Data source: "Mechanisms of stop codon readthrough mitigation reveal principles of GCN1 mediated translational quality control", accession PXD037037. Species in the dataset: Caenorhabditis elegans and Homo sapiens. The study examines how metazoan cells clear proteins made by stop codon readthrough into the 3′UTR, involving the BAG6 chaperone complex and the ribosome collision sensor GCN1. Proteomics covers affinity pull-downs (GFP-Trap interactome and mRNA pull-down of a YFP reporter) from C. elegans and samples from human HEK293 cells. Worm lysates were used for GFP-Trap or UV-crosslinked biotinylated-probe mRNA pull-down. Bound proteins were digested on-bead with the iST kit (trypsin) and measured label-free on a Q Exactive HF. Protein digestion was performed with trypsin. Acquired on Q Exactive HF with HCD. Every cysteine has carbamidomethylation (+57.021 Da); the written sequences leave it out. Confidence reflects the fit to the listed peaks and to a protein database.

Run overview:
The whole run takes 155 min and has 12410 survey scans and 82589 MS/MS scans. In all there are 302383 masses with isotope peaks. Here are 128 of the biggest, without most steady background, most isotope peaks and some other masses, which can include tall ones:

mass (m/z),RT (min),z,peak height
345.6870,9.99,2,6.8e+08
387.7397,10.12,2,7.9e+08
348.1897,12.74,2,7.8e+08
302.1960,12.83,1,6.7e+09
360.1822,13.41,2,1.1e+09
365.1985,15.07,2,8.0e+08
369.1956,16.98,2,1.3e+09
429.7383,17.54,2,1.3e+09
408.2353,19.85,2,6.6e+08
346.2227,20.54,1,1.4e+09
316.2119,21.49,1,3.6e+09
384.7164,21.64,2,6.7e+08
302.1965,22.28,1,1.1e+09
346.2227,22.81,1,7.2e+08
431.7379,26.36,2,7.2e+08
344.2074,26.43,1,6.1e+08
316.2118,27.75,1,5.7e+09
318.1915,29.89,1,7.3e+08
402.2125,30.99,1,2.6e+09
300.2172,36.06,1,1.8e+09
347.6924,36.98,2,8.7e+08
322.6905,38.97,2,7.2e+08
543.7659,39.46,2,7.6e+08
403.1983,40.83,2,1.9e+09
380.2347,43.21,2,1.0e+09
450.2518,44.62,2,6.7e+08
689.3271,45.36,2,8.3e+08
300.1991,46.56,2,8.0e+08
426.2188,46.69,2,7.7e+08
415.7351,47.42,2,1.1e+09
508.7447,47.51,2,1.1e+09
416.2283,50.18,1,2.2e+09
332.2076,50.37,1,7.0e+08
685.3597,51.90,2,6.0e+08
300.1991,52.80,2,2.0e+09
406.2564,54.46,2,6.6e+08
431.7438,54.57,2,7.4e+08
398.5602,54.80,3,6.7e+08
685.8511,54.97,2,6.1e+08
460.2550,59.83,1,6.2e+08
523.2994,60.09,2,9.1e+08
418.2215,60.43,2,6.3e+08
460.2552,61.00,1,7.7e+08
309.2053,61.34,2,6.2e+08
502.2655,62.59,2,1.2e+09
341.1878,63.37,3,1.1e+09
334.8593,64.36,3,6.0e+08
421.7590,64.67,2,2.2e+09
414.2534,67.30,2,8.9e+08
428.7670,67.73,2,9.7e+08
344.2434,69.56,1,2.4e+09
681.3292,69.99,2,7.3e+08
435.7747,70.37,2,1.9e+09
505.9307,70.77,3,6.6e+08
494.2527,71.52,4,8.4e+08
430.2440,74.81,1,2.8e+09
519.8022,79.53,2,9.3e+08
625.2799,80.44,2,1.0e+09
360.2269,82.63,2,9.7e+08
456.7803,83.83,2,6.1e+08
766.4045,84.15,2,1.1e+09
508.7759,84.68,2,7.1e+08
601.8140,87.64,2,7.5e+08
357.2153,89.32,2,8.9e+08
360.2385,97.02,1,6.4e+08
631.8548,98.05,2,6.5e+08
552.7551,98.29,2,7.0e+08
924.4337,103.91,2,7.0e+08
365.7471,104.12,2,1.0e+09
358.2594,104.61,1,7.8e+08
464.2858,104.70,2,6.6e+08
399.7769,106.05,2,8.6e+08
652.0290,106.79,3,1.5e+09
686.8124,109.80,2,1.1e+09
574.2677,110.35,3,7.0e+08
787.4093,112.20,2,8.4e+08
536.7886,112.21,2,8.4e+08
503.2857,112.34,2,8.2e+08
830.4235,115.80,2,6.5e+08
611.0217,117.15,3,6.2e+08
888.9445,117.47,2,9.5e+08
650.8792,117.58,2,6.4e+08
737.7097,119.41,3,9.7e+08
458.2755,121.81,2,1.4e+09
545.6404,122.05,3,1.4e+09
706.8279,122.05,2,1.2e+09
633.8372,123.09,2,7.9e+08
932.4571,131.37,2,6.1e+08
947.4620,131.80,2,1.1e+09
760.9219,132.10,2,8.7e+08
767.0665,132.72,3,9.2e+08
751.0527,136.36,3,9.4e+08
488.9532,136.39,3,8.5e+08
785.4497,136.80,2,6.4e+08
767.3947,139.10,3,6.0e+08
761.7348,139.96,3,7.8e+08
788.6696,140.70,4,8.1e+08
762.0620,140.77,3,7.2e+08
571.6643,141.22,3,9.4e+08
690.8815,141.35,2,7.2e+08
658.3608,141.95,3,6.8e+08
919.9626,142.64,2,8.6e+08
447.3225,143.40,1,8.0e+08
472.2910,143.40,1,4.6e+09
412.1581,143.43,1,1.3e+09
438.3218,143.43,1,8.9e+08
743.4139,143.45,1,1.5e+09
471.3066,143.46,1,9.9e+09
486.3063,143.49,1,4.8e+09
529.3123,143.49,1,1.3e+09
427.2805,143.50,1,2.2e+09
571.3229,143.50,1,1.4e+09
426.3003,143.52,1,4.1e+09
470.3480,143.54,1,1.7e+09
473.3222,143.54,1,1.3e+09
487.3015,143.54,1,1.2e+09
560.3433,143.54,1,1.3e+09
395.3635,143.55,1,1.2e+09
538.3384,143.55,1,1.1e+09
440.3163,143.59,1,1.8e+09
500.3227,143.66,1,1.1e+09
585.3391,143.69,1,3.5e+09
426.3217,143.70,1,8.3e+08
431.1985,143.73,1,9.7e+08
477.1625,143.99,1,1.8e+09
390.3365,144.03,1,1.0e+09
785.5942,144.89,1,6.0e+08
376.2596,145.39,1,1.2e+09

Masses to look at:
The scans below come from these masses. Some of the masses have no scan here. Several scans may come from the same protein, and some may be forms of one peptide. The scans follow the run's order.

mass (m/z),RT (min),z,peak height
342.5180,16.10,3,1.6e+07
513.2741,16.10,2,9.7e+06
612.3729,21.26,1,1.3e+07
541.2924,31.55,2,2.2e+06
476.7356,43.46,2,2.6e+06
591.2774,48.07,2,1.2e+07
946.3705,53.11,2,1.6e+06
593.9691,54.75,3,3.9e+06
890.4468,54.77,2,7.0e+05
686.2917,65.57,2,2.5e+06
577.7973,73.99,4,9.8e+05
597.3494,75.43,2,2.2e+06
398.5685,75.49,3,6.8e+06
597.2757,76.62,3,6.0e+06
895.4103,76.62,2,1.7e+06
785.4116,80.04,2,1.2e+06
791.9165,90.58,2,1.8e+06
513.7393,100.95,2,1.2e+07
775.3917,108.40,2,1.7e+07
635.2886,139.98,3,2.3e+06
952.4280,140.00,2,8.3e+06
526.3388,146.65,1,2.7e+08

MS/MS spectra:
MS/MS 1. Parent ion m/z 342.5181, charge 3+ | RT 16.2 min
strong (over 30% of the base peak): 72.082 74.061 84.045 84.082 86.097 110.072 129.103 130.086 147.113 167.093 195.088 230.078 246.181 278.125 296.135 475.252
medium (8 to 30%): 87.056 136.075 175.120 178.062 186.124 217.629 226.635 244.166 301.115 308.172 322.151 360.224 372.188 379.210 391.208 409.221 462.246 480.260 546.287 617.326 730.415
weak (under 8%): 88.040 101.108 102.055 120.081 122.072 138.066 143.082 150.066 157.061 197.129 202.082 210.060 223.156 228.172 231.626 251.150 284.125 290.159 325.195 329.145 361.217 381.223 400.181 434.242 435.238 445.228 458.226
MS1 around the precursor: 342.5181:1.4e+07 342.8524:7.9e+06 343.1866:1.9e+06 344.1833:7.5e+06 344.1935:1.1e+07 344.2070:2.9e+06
Candidate: TGHLAAN(deam)NVK - probable, 85%; or TGHLAANN(deam)VK - unlikely, 10%
The site of the modification is ambiguous.
Fragment annotation (first sequence): imm V (72.082) | y1++ (74.061) | imm K-NH3 (84.082) | imm L/I (86.097) | imm N (87.056) | imm K (101.108) | imm H (110.072) | y1-H2O (129.103) | y1-NH3 (130.086) | int. AA (143.082) | y1 (147.113) | int. GH-CO (167.093) | int. GH (195.088) | int. N(deam)N-CO (202.082) | int. HL-CO (223.156) | y2-H2O (228.172) | int. N(deam)N (230.078) | b5-H2O++ (231.626) | y2 (246.181) | int. HL (251.150) | b3-H2O (278.125) | b3 (296.135) | int. AN(deam)N (301.115) | int. GHL (308.172) | int. N(deam)NV (329.145) | y3 (360.224) | int. GHLA (379.210) | a4 (381.223) | b4-H2O (391.208) | int. AN(deam)NV (400.181) | b4 (409.221) | y8++ (434.242) | y4-NH3 (458.226) | b5-H2O (462.246) | y4 (475.252) | b5 (480.260) | y5 (546.287) | y6 (617.326) | y7 (730.415)

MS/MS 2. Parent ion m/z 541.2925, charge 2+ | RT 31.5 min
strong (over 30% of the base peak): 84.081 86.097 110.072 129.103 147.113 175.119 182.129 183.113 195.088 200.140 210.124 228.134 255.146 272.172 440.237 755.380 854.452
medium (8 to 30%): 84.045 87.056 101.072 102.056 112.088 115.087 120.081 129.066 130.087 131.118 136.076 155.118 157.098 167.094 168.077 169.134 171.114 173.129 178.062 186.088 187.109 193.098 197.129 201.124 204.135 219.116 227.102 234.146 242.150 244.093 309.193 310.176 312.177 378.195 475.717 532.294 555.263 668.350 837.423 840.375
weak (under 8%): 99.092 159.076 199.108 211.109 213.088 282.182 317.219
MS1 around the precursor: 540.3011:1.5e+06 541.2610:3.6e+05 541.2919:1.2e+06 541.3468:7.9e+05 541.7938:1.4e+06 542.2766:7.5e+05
Candidate: QVVSIDQHR - confident, 99%
Fragment annotation: imm Q-NH3 (84.045) | imm L/I (86.097) | a1 (101.072) | imm H (110.072) | imm R-NH3 (112.088) | int. SI-CO (173.129) | y1 (175.119) | int. SI-H2O (183.113) | int. VS (187.109) | a2 (200.140) | int. SI (201.124) | b2-H2O (210.124) | b2-NH3 (211.109) | b2 (228.134) | int. DQ (244.093) | b3-H2O (309.193) | b3-NH3 (310.176) | y2 (312.177) | y6++ (378.195) | y3 (440.237) | y4 (555.263) | y5 (668.350) | y6 (755.380) | y7-NH3 (837.423) | y7 (854.452)

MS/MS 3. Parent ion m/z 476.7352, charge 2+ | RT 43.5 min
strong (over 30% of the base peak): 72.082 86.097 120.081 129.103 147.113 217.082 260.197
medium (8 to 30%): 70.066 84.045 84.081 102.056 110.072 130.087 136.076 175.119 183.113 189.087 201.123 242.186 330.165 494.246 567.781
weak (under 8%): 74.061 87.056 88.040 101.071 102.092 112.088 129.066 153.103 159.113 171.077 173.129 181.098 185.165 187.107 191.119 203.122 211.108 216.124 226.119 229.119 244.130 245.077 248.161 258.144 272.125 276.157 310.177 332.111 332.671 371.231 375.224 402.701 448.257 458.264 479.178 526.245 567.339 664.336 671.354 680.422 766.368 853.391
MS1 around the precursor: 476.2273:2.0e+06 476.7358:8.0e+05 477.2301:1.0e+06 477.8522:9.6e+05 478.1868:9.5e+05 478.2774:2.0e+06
Candidate: VSDEFVEK - confident, 98%
Fragment annotation: imm V (72.082) | imm E-H2O (84.045) | imm K-NH3 (84.081) | imm D (88.040) | imm E (102.056) | imm F (120.081) | y1-H2O (129.103) | y1-NH3 (130.087) | y1 (147.113) | a2 (159.113) | b2 (187.107) | y2-H2O (258.144) | y2 (276.157) | int. SDE (332.111) | y3 (375.224) | int. SDEF (479.178) | y6 (766.368) | y7 (853.391)

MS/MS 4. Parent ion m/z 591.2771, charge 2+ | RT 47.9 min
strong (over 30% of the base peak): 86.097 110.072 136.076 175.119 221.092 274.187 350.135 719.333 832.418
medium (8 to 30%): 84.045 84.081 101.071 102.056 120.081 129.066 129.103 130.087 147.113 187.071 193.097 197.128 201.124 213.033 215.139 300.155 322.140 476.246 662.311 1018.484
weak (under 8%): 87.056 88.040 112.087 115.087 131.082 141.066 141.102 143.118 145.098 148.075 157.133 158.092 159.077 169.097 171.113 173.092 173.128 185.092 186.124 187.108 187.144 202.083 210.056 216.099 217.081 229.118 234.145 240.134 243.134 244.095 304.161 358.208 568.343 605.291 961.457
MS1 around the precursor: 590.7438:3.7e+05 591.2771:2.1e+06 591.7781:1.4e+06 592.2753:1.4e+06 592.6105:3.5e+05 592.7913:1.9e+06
Candidate: YGELGGESDVR - confident, 99%
Fragment annotation: imm E-H2O (84.045) | imm L/I (86.097) | imm D (88.040) | imm E (102.056) | imm R-NH3 (112.087) | imm Y (136.076) | int. LG-CO (143.118) | y1-NH3 (158.092) | int. GE-CO (159.077) | int. LG (171.113) | y1 (175.119) | int. GE (187.071) | a2 (193.097) | int. EL-CO (215.139) | int. ES (217.081) | b2 (221.092) | int. EL (243.134) | int. GGE (244.095) | y2 (274.187) | int. GEL (300.155) | a3 (322.140) | b3 (350.135) | y4 (476.246) | y5 (605.291) | y6 (662.311) | y7 (719.333) | y8 (832.418) | y9 (961.457) | y10 (1018.484)

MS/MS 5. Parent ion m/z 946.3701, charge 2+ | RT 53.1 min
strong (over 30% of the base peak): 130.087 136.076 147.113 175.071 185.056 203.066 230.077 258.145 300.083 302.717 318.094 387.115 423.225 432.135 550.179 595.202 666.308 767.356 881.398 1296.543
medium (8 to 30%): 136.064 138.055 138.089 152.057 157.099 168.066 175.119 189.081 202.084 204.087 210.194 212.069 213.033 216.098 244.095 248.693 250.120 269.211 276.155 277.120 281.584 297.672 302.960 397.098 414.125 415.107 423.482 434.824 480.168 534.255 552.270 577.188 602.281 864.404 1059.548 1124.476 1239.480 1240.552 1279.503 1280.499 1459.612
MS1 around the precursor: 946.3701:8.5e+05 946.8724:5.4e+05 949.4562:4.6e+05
Candidate: DSDNYGDNENTNEFEK as its M+1 isotope - confident, 99%
Fragment annotation: y1-NH3 (130.087) | imm Y (136.076) | y1 (147.113) | a2 (175.071) | b2-H2O (185.056) | int. DN-CO (202.084) | b2 (203.066) | int. NT (216.098) | int. DN (230.077) | int. NE (244.095) | y2-H2O (258.145) | y2 (276.155) | int. EF (277.120) | b3-H2O (300.083) | b3 (318.094) | b4-H2O (414.125) | b4-NH3 (415.107) | y3 (423.225) | b4 (432.135) | y4-H2O (534.255) | y4 (552.270) | b5-H2O (577.188) | b5 (595.202) | y5 (666.308) | y6 (767.356) | y7 (881.398) | y9 (1124.476) | y11-NH3 (1279.503) | y11-NH3 13C (1280.499) | y11 (1296.543) | y12 (1459.612)

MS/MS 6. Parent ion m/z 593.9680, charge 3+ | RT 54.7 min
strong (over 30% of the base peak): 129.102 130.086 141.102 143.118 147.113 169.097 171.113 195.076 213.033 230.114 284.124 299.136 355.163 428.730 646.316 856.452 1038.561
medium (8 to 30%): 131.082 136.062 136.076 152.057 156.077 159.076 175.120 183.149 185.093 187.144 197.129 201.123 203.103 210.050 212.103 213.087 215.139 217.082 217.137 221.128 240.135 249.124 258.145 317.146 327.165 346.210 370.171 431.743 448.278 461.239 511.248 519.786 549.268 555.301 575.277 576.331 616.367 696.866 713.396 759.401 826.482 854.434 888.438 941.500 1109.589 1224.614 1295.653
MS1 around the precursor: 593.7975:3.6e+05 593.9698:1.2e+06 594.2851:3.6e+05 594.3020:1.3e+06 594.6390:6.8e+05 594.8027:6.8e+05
Candidate: TQSAPADAPDIHQSTIK - confident, 99%
Fragment annotation: y1-H2O (129.102) | y1-NH3 (130.086) | y1 (147.113) | b2-H2O (212.103) | b2-NH3 (213.087) | b2 (230.114) | int. APA (240.135) | int. PAD (284.124) | b3-H2O (299.136) | b3 (317.146) | int. SAPA (327.165) | int. APAD (355.163) | b4-H2O (370.171) | y4 (448.278) | y9++ (519.786) | y10++ (555.301) | y5 (576.331) | y13++ (696.866) | y6 (713.396) | y7 (826.482) | y8 (941.500) | y9 (1038.561) | y10 (1109.589) | y11 (1224.614) | y12 (1295.653)

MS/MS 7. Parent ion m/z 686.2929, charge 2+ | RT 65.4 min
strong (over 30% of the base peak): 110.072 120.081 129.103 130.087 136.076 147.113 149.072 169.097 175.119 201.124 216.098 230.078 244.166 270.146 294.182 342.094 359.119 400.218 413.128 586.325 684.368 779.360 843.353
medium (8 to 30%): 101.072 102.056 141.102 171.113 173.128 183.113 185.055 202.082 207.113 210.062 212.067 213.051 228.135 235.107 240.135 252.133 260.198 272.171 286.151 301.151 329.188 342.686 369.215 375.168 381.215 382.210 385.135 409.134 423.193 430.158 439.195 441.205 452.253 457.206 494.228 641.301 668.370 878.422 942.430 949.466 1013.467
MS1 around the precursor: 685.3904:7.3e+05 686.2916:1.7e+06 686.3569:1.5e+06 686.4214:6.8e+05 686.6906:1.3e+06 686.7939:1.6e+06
Candidate: DNEAVSDFAM(ox)EK - confident, 99%
Fragment annotation: imm E (102.056) | imm F (120.081) | y1-H2O (129.103) | y1-NH3 (130.087) | y1 (147.113) | a2 (202.082) | b2-H2O (212.067) | b2-NH3 (213.051) | b2 (230.078) | b3-NH3 (342.094) | b3 (359.119) | b4-NH3 (413.128) | y3 (423.193) | b4 (430.158) | y4 (494.228) | y5 (641.301) | y7-CH4SO (779.360) | y7 (843.353) | y8-CH4SO (878.422) | y8 (942.430) | y9-CH4SO (949.466) | y9 (1013.467)

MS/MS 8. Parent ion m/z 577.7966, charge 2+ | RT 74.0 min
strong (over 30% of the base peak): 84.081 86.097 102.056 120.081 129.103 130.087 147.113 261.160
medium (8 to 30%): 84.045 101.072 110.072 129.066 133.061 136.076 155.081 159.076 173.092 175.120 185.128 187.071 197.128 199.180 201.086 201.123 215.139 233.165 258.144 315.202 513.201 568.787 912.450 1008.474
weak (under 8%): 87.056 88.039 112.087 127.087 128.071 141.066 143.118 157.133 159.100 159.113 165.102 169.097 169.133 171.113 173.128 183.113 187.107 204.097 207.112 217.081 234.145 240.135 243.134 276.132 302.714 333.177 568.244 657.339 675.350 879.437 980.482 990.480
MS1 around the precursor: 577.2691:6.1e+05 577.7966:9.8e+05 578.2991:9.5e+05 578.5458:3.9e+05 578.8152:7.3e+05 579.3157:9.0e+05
Candidate: ELFREFGEK - likely, 65%; or another sequence or form - unlikely, 35%
Fragment annotation: imm E-H2O (84.045) | imm K-NH3 (84.081) | imm L/I (86.097) | a1 (102.056) | imm R-NH3 (112.087) | imm F (120.081) | y1-H2O (129.103) | y1-NH3 (130.087) | y1 (147.113) | a2 (215.139) | b2 (243.134) | y2-H2O (258.144) | y3 (333.177) | precursor-H2O++ (568.787) | b5-H2O (657.339) | b5 (675.350) | b7 (879.437) | y7 (912.450) | a8 (980.482) | b8-H2O (990.480) | b8 (1008.474)

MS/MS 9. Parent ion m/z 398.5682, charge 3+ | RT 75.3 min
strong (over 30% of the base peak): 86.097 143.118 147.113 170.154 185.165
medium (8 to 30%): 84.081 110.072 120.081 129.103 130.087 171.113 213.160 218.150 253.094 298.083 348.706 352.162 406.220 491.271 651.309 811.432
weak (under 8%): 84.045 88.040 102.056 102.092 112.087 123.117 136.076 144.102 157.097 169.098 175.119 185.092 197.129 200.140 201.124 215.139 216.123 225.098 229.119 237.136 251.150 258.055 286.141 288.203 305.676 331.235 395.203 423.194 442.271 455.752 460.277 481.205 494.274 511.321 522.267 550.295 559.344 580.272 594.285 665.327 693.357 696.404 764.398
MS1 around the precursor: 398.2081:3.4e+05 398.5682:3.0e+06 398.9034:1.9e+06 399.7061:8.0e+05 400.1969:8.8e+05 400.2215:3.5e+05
Candidate: LVAVDHVELAK - confident, 99%
Fragment annotation: imm E-H2O (84.045) | imm K-NH3 (84.081) | imm L/I (86.097) | imm D (88.040) | imm E (102.056) | imm H (110.072) | y1-H2O (129.103) | y1-NH3 (130.087) | int. VA-CO (143.118) | y1 (147.113) | int. VA (171.113) | a2 (185.165) | y2-H2O (200.140) | y2-NH3 (201.124) | b2 (213.160) | y2 (218.150) | int. DH-CO (225.098) | int. VE (229.119) | int. HV (237.136) | int. DH (253.094) | int. AVD (286.141) | y3 (331.235) | y6++ (348.706) | int. VDH (352.162) | y7++ (406.220) | y4-H2O (442.271) | y8++ (455.752) | y4 (460.277) | int. DHVE (481.205) | y9++ (491.271) | y5 (559.344) | y6 (696.404) | y7 (811.432)

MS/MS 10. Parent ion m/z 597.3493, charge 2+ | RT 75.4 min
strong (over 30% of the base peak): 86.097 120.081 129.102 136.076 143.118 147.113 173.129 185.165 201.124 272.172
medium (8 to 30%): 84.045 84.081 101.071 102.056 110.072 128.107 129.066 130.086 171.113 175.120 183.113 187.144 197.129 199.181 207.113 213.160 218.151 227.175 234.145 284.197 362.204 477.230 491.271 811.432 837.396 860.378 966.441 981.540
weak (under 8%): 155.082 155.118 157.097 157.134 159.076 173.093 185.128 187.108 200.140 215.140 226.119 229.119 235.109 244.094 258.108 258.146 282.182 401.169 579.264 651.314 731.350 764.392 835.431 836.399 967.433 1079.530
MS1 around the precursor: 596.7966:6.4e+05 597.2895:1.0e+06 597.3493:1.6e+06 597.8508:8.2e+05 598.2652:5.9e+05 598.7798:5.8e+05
Same neutral mass as scan 9, in a different charge state and at about the same time. Shared peaks include scan 9's b2, y1, y2, y7 and y9++.
Candidate: LVAVDHVELAK - confident, 99%
Fragment annotation: imm E-H2O (84.045) | imm K-NH3 (84.081) | imm L/I (86.097) | imm E (102.056) | imm H (110.072) | y1-H2O (129.102) | y1-NH3 (130.086) | y1 (147.113) | a2 (185.165) | y2-H2O (200.140) | y2-NH3 (201.124) | b2 (213.160) | y2 (218.151) | b3 (284.197) | y9++ (491.271) | y7 (811.432) | y9 (981.540)

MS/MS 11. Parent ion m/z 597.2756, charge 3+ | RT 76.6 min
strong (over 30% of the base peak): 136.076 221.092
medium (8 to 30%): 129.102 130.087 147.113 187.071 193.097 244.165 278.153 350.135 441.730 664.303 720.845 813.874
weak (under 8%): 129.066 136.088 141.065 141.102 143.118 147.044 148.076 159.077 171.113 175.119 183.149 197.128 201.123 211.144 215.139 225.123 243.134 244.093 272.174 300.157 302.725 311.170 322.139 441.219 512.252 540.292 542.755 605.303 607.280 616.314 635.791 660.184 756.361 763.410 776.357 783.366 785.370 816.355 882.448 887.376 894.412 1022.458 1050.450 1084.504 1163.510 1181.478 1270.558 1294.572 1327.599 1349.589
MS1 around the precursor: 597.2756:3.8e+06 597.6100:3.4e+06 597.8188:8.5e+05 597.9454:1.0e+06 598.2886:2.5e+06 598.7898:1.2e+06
Relative to scan 4, the neutral mass is about 608.27 Da heavier. Recurring here: that scan's b2 and b3. Shifted by that mass: scan 4's y2 to 882.448 (y7 here), y4 to 1084.504 (y9 here), y6 to 1270.558 (y11 here), y7 to 1327.599 (y12 here).
Candidate: YGELGGESDVRDAYMK - confident, 99%
Fragment annotation: y1-H2O (129.102) | y1-NH3 (130.087) | imm Y (136.076) | int. LG-CO (143.118) | y1 (147.113) | int. GE-CO (159.077) | int. LG (171.113) | int. GE (187.071) | a2 (193.097) | int. EL-CO (215.139) | b2 (221.092) | int. EL-H2O (225.123) | int. EL (243.134) | int. GGE (244.093) | y2 (278.153) | int. GEL (300.157) | a3 (322.139) | b3 (350.135) | y3 (441.219) | y7++ (441.730) | y4 (512.252) | y9++ (542.755) | y10++ (607.280) | y11++ (635.791) | y12++ (664.303) | y13++ (720.845) | y14-H2O++ (776.357) | y14++ (785.370) | y15++ (813.874) | y7 (882.448) | y9 (1084.504) | b11 (1163.510) | y11 (1270.558) | y12 (1327.599) | b13 (1349.589)

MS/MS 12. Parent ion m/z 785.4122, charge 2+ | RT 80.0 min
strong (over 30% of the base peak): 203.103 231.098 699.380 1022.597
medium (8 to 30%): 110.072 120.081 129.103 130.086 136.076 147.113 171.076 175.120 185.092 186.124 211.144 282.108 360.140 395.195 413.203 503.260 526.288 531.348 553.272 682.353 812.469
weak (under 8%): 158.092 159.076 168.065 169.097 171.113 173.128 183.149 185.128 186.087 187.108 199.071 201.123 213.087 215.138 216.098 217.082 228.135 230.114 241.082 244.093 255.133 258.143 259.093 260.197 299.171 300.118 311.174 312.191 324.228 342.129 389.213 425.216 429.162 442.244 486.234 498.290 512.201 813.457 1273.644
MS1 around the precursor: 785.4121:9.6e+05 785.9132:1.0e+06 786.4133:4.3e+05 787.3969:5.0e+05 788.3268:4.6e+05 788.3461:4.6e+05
Candidate: TEESTPLIPVNNQK - confident, 99%
Fragment annotation: y1-H2O (129.103) | y1-NH3 (130.086) | y1 (147.113) | int. PL-CO (183.149) | int. ES-H2O (199.071) | a2 (203.103) | int. PL (211.144) | b2-H2O (213.087) | int. ES (217.082) | b2 (231.098) | int. EE-H2O (241.082) | y2-NH3 (258.143) | int. EE (259.093) | int. PVN (311.174) | int. TPL (312.191) | int. PLI (324.228) | b3-H2O (342.129) | b3 (360.140) | y3 (389.213) | int. PVNN (425.216) | b4-H2O (429.162) | y4-NH3 (486.234) | y4 (503.260) | int. PVNNQ (553.272) | y6-NH3 (682.353) | y6 (699.380) | y7 (812.469) | y9 (1022.597)

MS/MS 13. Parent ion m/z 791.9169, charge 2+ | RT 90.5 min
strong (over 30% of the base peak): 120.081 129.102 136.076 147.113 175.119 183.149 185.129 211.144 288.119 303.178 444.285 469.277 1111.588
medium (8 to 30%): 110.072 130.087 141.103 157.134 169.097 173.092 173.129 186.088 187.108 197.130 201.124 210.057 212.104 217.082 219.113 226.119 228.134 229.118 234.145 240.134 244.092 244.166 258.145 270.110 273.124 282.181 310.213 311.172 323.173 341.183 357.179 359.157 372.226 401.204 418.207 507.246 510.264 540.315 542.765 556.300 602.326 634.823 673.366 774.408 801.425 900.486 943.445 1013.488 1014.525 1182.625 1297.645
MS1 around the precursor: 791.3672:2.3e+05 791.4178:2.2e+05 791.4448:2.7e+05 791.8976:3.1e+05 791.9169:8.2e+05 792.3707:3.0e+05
Candidate: LATDAPNVQAAIDQR - confident, 99%
Fragment annotation: a2 (157.134) | y1 (175.119) | b2 (185.129) | int. ATD-H2O (270.110) | int. ATD (288.119) | y2 (303.178) | int. PNV (311.172) | int. IDQ (357.179) | int. ATDA (359.157) | b4 (401.204) | y3 (418.207) | y10++ (556.300) | y5 (602.326) | y6 (673.366) | y7 (801.425) | y8 (900.486) | y9 (1014.525) | y10 (1111.588) | y11 (1182.625) | y12 (1297.645)

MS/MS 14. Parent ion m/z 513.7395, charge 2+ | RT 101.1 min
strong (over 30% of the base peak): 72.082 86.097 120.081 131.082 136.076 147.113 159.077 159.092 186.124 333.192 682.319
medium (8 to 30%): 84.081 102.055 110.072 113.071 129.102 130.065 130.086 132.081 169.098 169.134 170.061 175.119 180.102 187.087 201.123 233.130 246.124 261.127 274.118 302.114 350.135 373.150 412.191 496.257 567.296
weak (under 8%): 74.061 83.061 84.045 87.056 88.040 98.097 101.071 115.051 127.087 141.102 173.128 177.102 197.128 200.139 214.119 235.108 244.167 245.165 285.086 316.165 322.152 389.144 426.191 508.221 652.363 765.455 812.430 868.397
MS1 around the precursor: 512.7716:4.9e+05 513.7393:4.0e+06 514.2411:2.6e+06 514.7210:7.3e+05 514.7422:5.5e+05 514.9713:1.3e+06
Candidate: ASWDAYWK - confident, 99%
Fragment annotation: imm K-NH3 (84.081) | imm D (88.040) | y1-H2O (129.102) | y1-NH3 (130.086) | a2 (131.082) | imm Y (136.076) | y1 (147.113) | b2 (159.077) | imm W (159.092) | y2-NH3 (316.165) | y2 (333.192) | int. DAY (350.135) | int. WDA (373.150) | int. SWD (389.144) | y6-NH3++ (426.191) | y3 (496.257) | y4 (567.296) | y5 (682.319) | y6 (868.397)

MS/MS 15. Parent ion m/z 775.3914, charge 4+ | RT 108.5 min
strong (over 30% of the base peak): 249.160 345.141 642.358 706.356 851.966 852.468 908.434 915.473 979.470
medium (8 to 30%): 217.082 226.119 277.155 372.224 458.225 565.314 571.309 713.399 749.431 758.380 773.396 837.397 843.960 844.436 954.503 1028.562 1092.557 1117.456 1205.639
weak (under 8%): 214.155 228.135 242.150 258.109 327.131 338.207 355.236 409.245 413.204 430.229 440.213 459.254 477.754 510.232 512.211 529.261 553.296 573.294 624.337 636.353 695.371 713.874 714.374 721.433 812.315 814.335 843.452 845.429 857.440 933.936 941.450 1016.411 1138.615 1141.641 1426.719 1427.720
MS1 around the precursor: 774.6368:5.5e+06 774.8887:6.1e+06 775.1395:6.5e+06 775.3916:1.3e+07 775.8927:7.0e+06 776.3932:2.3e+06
Candidate: YLTGFGNEHATSDPRVPDALPVGQNSPQK as its M+3 isotope - probable, 90%
Fragment annotation: a2 (249.160) | b2 (277.155) | y3 (372.224) | y4 (459.254) | y9++ (477.754) | b9++ (510.232) | y5 (573.294) | y7 (758.380) | y16-NH3++ (843.452) | y16-NH3++ 13C (843.960) | y16++ (851.966) | y16++ 13C (852.468) | y8 (857.440) | y9 (954.503) | b18++ (979.470) | y11 (1138.615)

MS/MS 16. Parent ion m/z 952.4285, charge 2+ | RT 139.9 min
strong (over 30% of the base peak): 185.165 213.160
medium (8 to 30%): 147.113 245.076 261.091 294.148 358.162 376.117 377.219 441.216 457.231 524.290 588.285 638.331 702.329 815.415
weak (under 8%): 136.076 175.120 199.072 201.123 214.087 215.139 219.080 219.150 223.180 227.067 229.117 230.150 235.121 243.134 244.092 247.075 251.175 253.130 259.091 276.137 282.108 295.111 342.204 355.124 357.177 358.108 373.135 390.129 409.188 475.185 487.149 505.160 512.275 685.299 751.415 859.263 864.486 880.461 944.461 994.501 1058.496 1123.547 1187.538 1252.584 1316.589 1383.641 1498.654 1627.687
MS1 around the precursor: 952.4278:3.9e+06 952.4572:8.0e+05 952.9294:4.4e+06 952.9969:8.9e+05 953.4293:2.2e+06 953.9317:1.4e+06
Candidate: VIEDMEENELNFFM(ox)K - confident, 99%
Fragment annotation: y1 (147.113) | a2 (185.165) | b2 (213.160) | int. IE-CO (215.139) | int. DM-CO (219.080) | int. ED-H2O (227.067) | y2-CH4SO (230.150) | int. IE (243.134) | int. EN (244.092) | int. ED (245.076) | int. DM (247.075) | int. EE (259.091) | int. ME (261.091) | y2-H2O (276.137) | y2 (294.148) | int. FM(ox) (295.111) | b3 (342.204) | int. EEN-H2O (355.124) | int. NEL (357.177) | int. EDM-H2O (358.108) | int. IED (358.162) | int. EEN (373.135) | int. EDM (376.117) | y3-CH4SO (377.219) | int. NFF (409.188) | y3 (441.216) | b4 (457.231) | int. EDME (505.160) | y4-CH4SO (524.290) | y4 (588.285) | y5-CH4SO (638.331) | y5-NH3 (685.299) | y5 (702.329) | y6-CH4SO (751.415) | y6 (815.415) | y7-CH4SO (880.461) | y7 (944.461) | y8-CH4SO (994.501) | y8 (1058.496) | y9-CH4SO (1123.547) | y9 (1187.538) | y10-CH4SO (1252.584) | y12-CH4SO (1498.654) | y13-CH4SO (1627.687)

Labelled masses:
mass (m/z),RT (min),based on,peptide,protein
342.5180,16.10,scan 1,TGHLAAN(deam)NVK (site uncertain),rpl-22
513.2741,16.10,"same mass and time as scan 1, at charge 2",TGHLAAN(deam)NVK (site uncertain),rpl-22
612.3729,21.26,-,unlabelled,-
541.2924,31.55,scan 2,QVVSIDQHR,lin-24
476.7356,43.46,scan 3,VSDEFVEK,mog-1
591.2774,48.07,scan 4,YGELGGESDVR,ndub-10
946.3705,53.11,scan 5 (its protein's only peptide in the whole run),DSDNYGDNENTNEFEK as its M+1 isotope,tes-1 (rests on one peptide)
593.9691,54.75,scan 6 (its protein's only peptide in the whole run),TQSAPADAPDIHQSTIK,hrpf-2 (rests on one peptide)
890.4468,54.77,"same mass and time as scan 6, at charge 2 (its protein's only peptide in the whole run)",TQSAPADAPDIHQSTIK,hrpf-2 (rests on one peptide)
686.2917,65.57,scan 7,DNEAVSDFAM(ox)EK,mog-1
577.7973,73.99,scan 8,ELFREFGEK (uncertain),"inx-8, if the peptide is right"
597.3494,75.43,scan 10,LVAVDHVELAK,cee-1
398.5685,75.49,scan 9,LVAVDHVELAK,cee-1
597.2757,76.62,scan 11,YGELGGESDVRDAYMK,ndub-10
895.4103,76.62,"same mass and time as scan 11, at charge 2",YGELGGESDVRDAYMK,ndub-10
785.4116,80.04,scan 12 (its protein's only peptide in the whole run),TEESTPLIPVNNQK,flor-1 (rests on one peptide)
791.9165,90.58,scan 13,LATDAPNVQAAIDQR,pgp-3
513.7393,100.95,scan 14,ASWDAYWK,ndub-10
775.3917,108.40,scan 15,YLTGFGNEHATSDPRVPDALPVGQNSPQK as its M+3 isotope,hgo-1
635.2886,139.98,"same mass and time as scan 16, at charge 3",VIEDMEENELNFFM(ox)K,ndub-10
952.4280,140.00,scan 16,VIEDMEENELNFFM(ox)K,ndub-10
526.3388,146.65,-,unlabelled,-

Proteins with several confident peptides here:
- Scans 3 and 7: 2 peptides of Probable pre-mRNA-splicing factor ATP-dependent RNA helicase mog-1 (mog-1, P34498). These scans cover residues 250-257 and 421-432 of its 1131 residues.
- Scans 4, 11, 14 and 16: 4 peptides of NADH dehydrogenase [ubiquinone] 1 beta subcomplex subunit 10 (ndub-10, Q93831). These scans cover residues 15-22 and 131-161 of its 260 residues.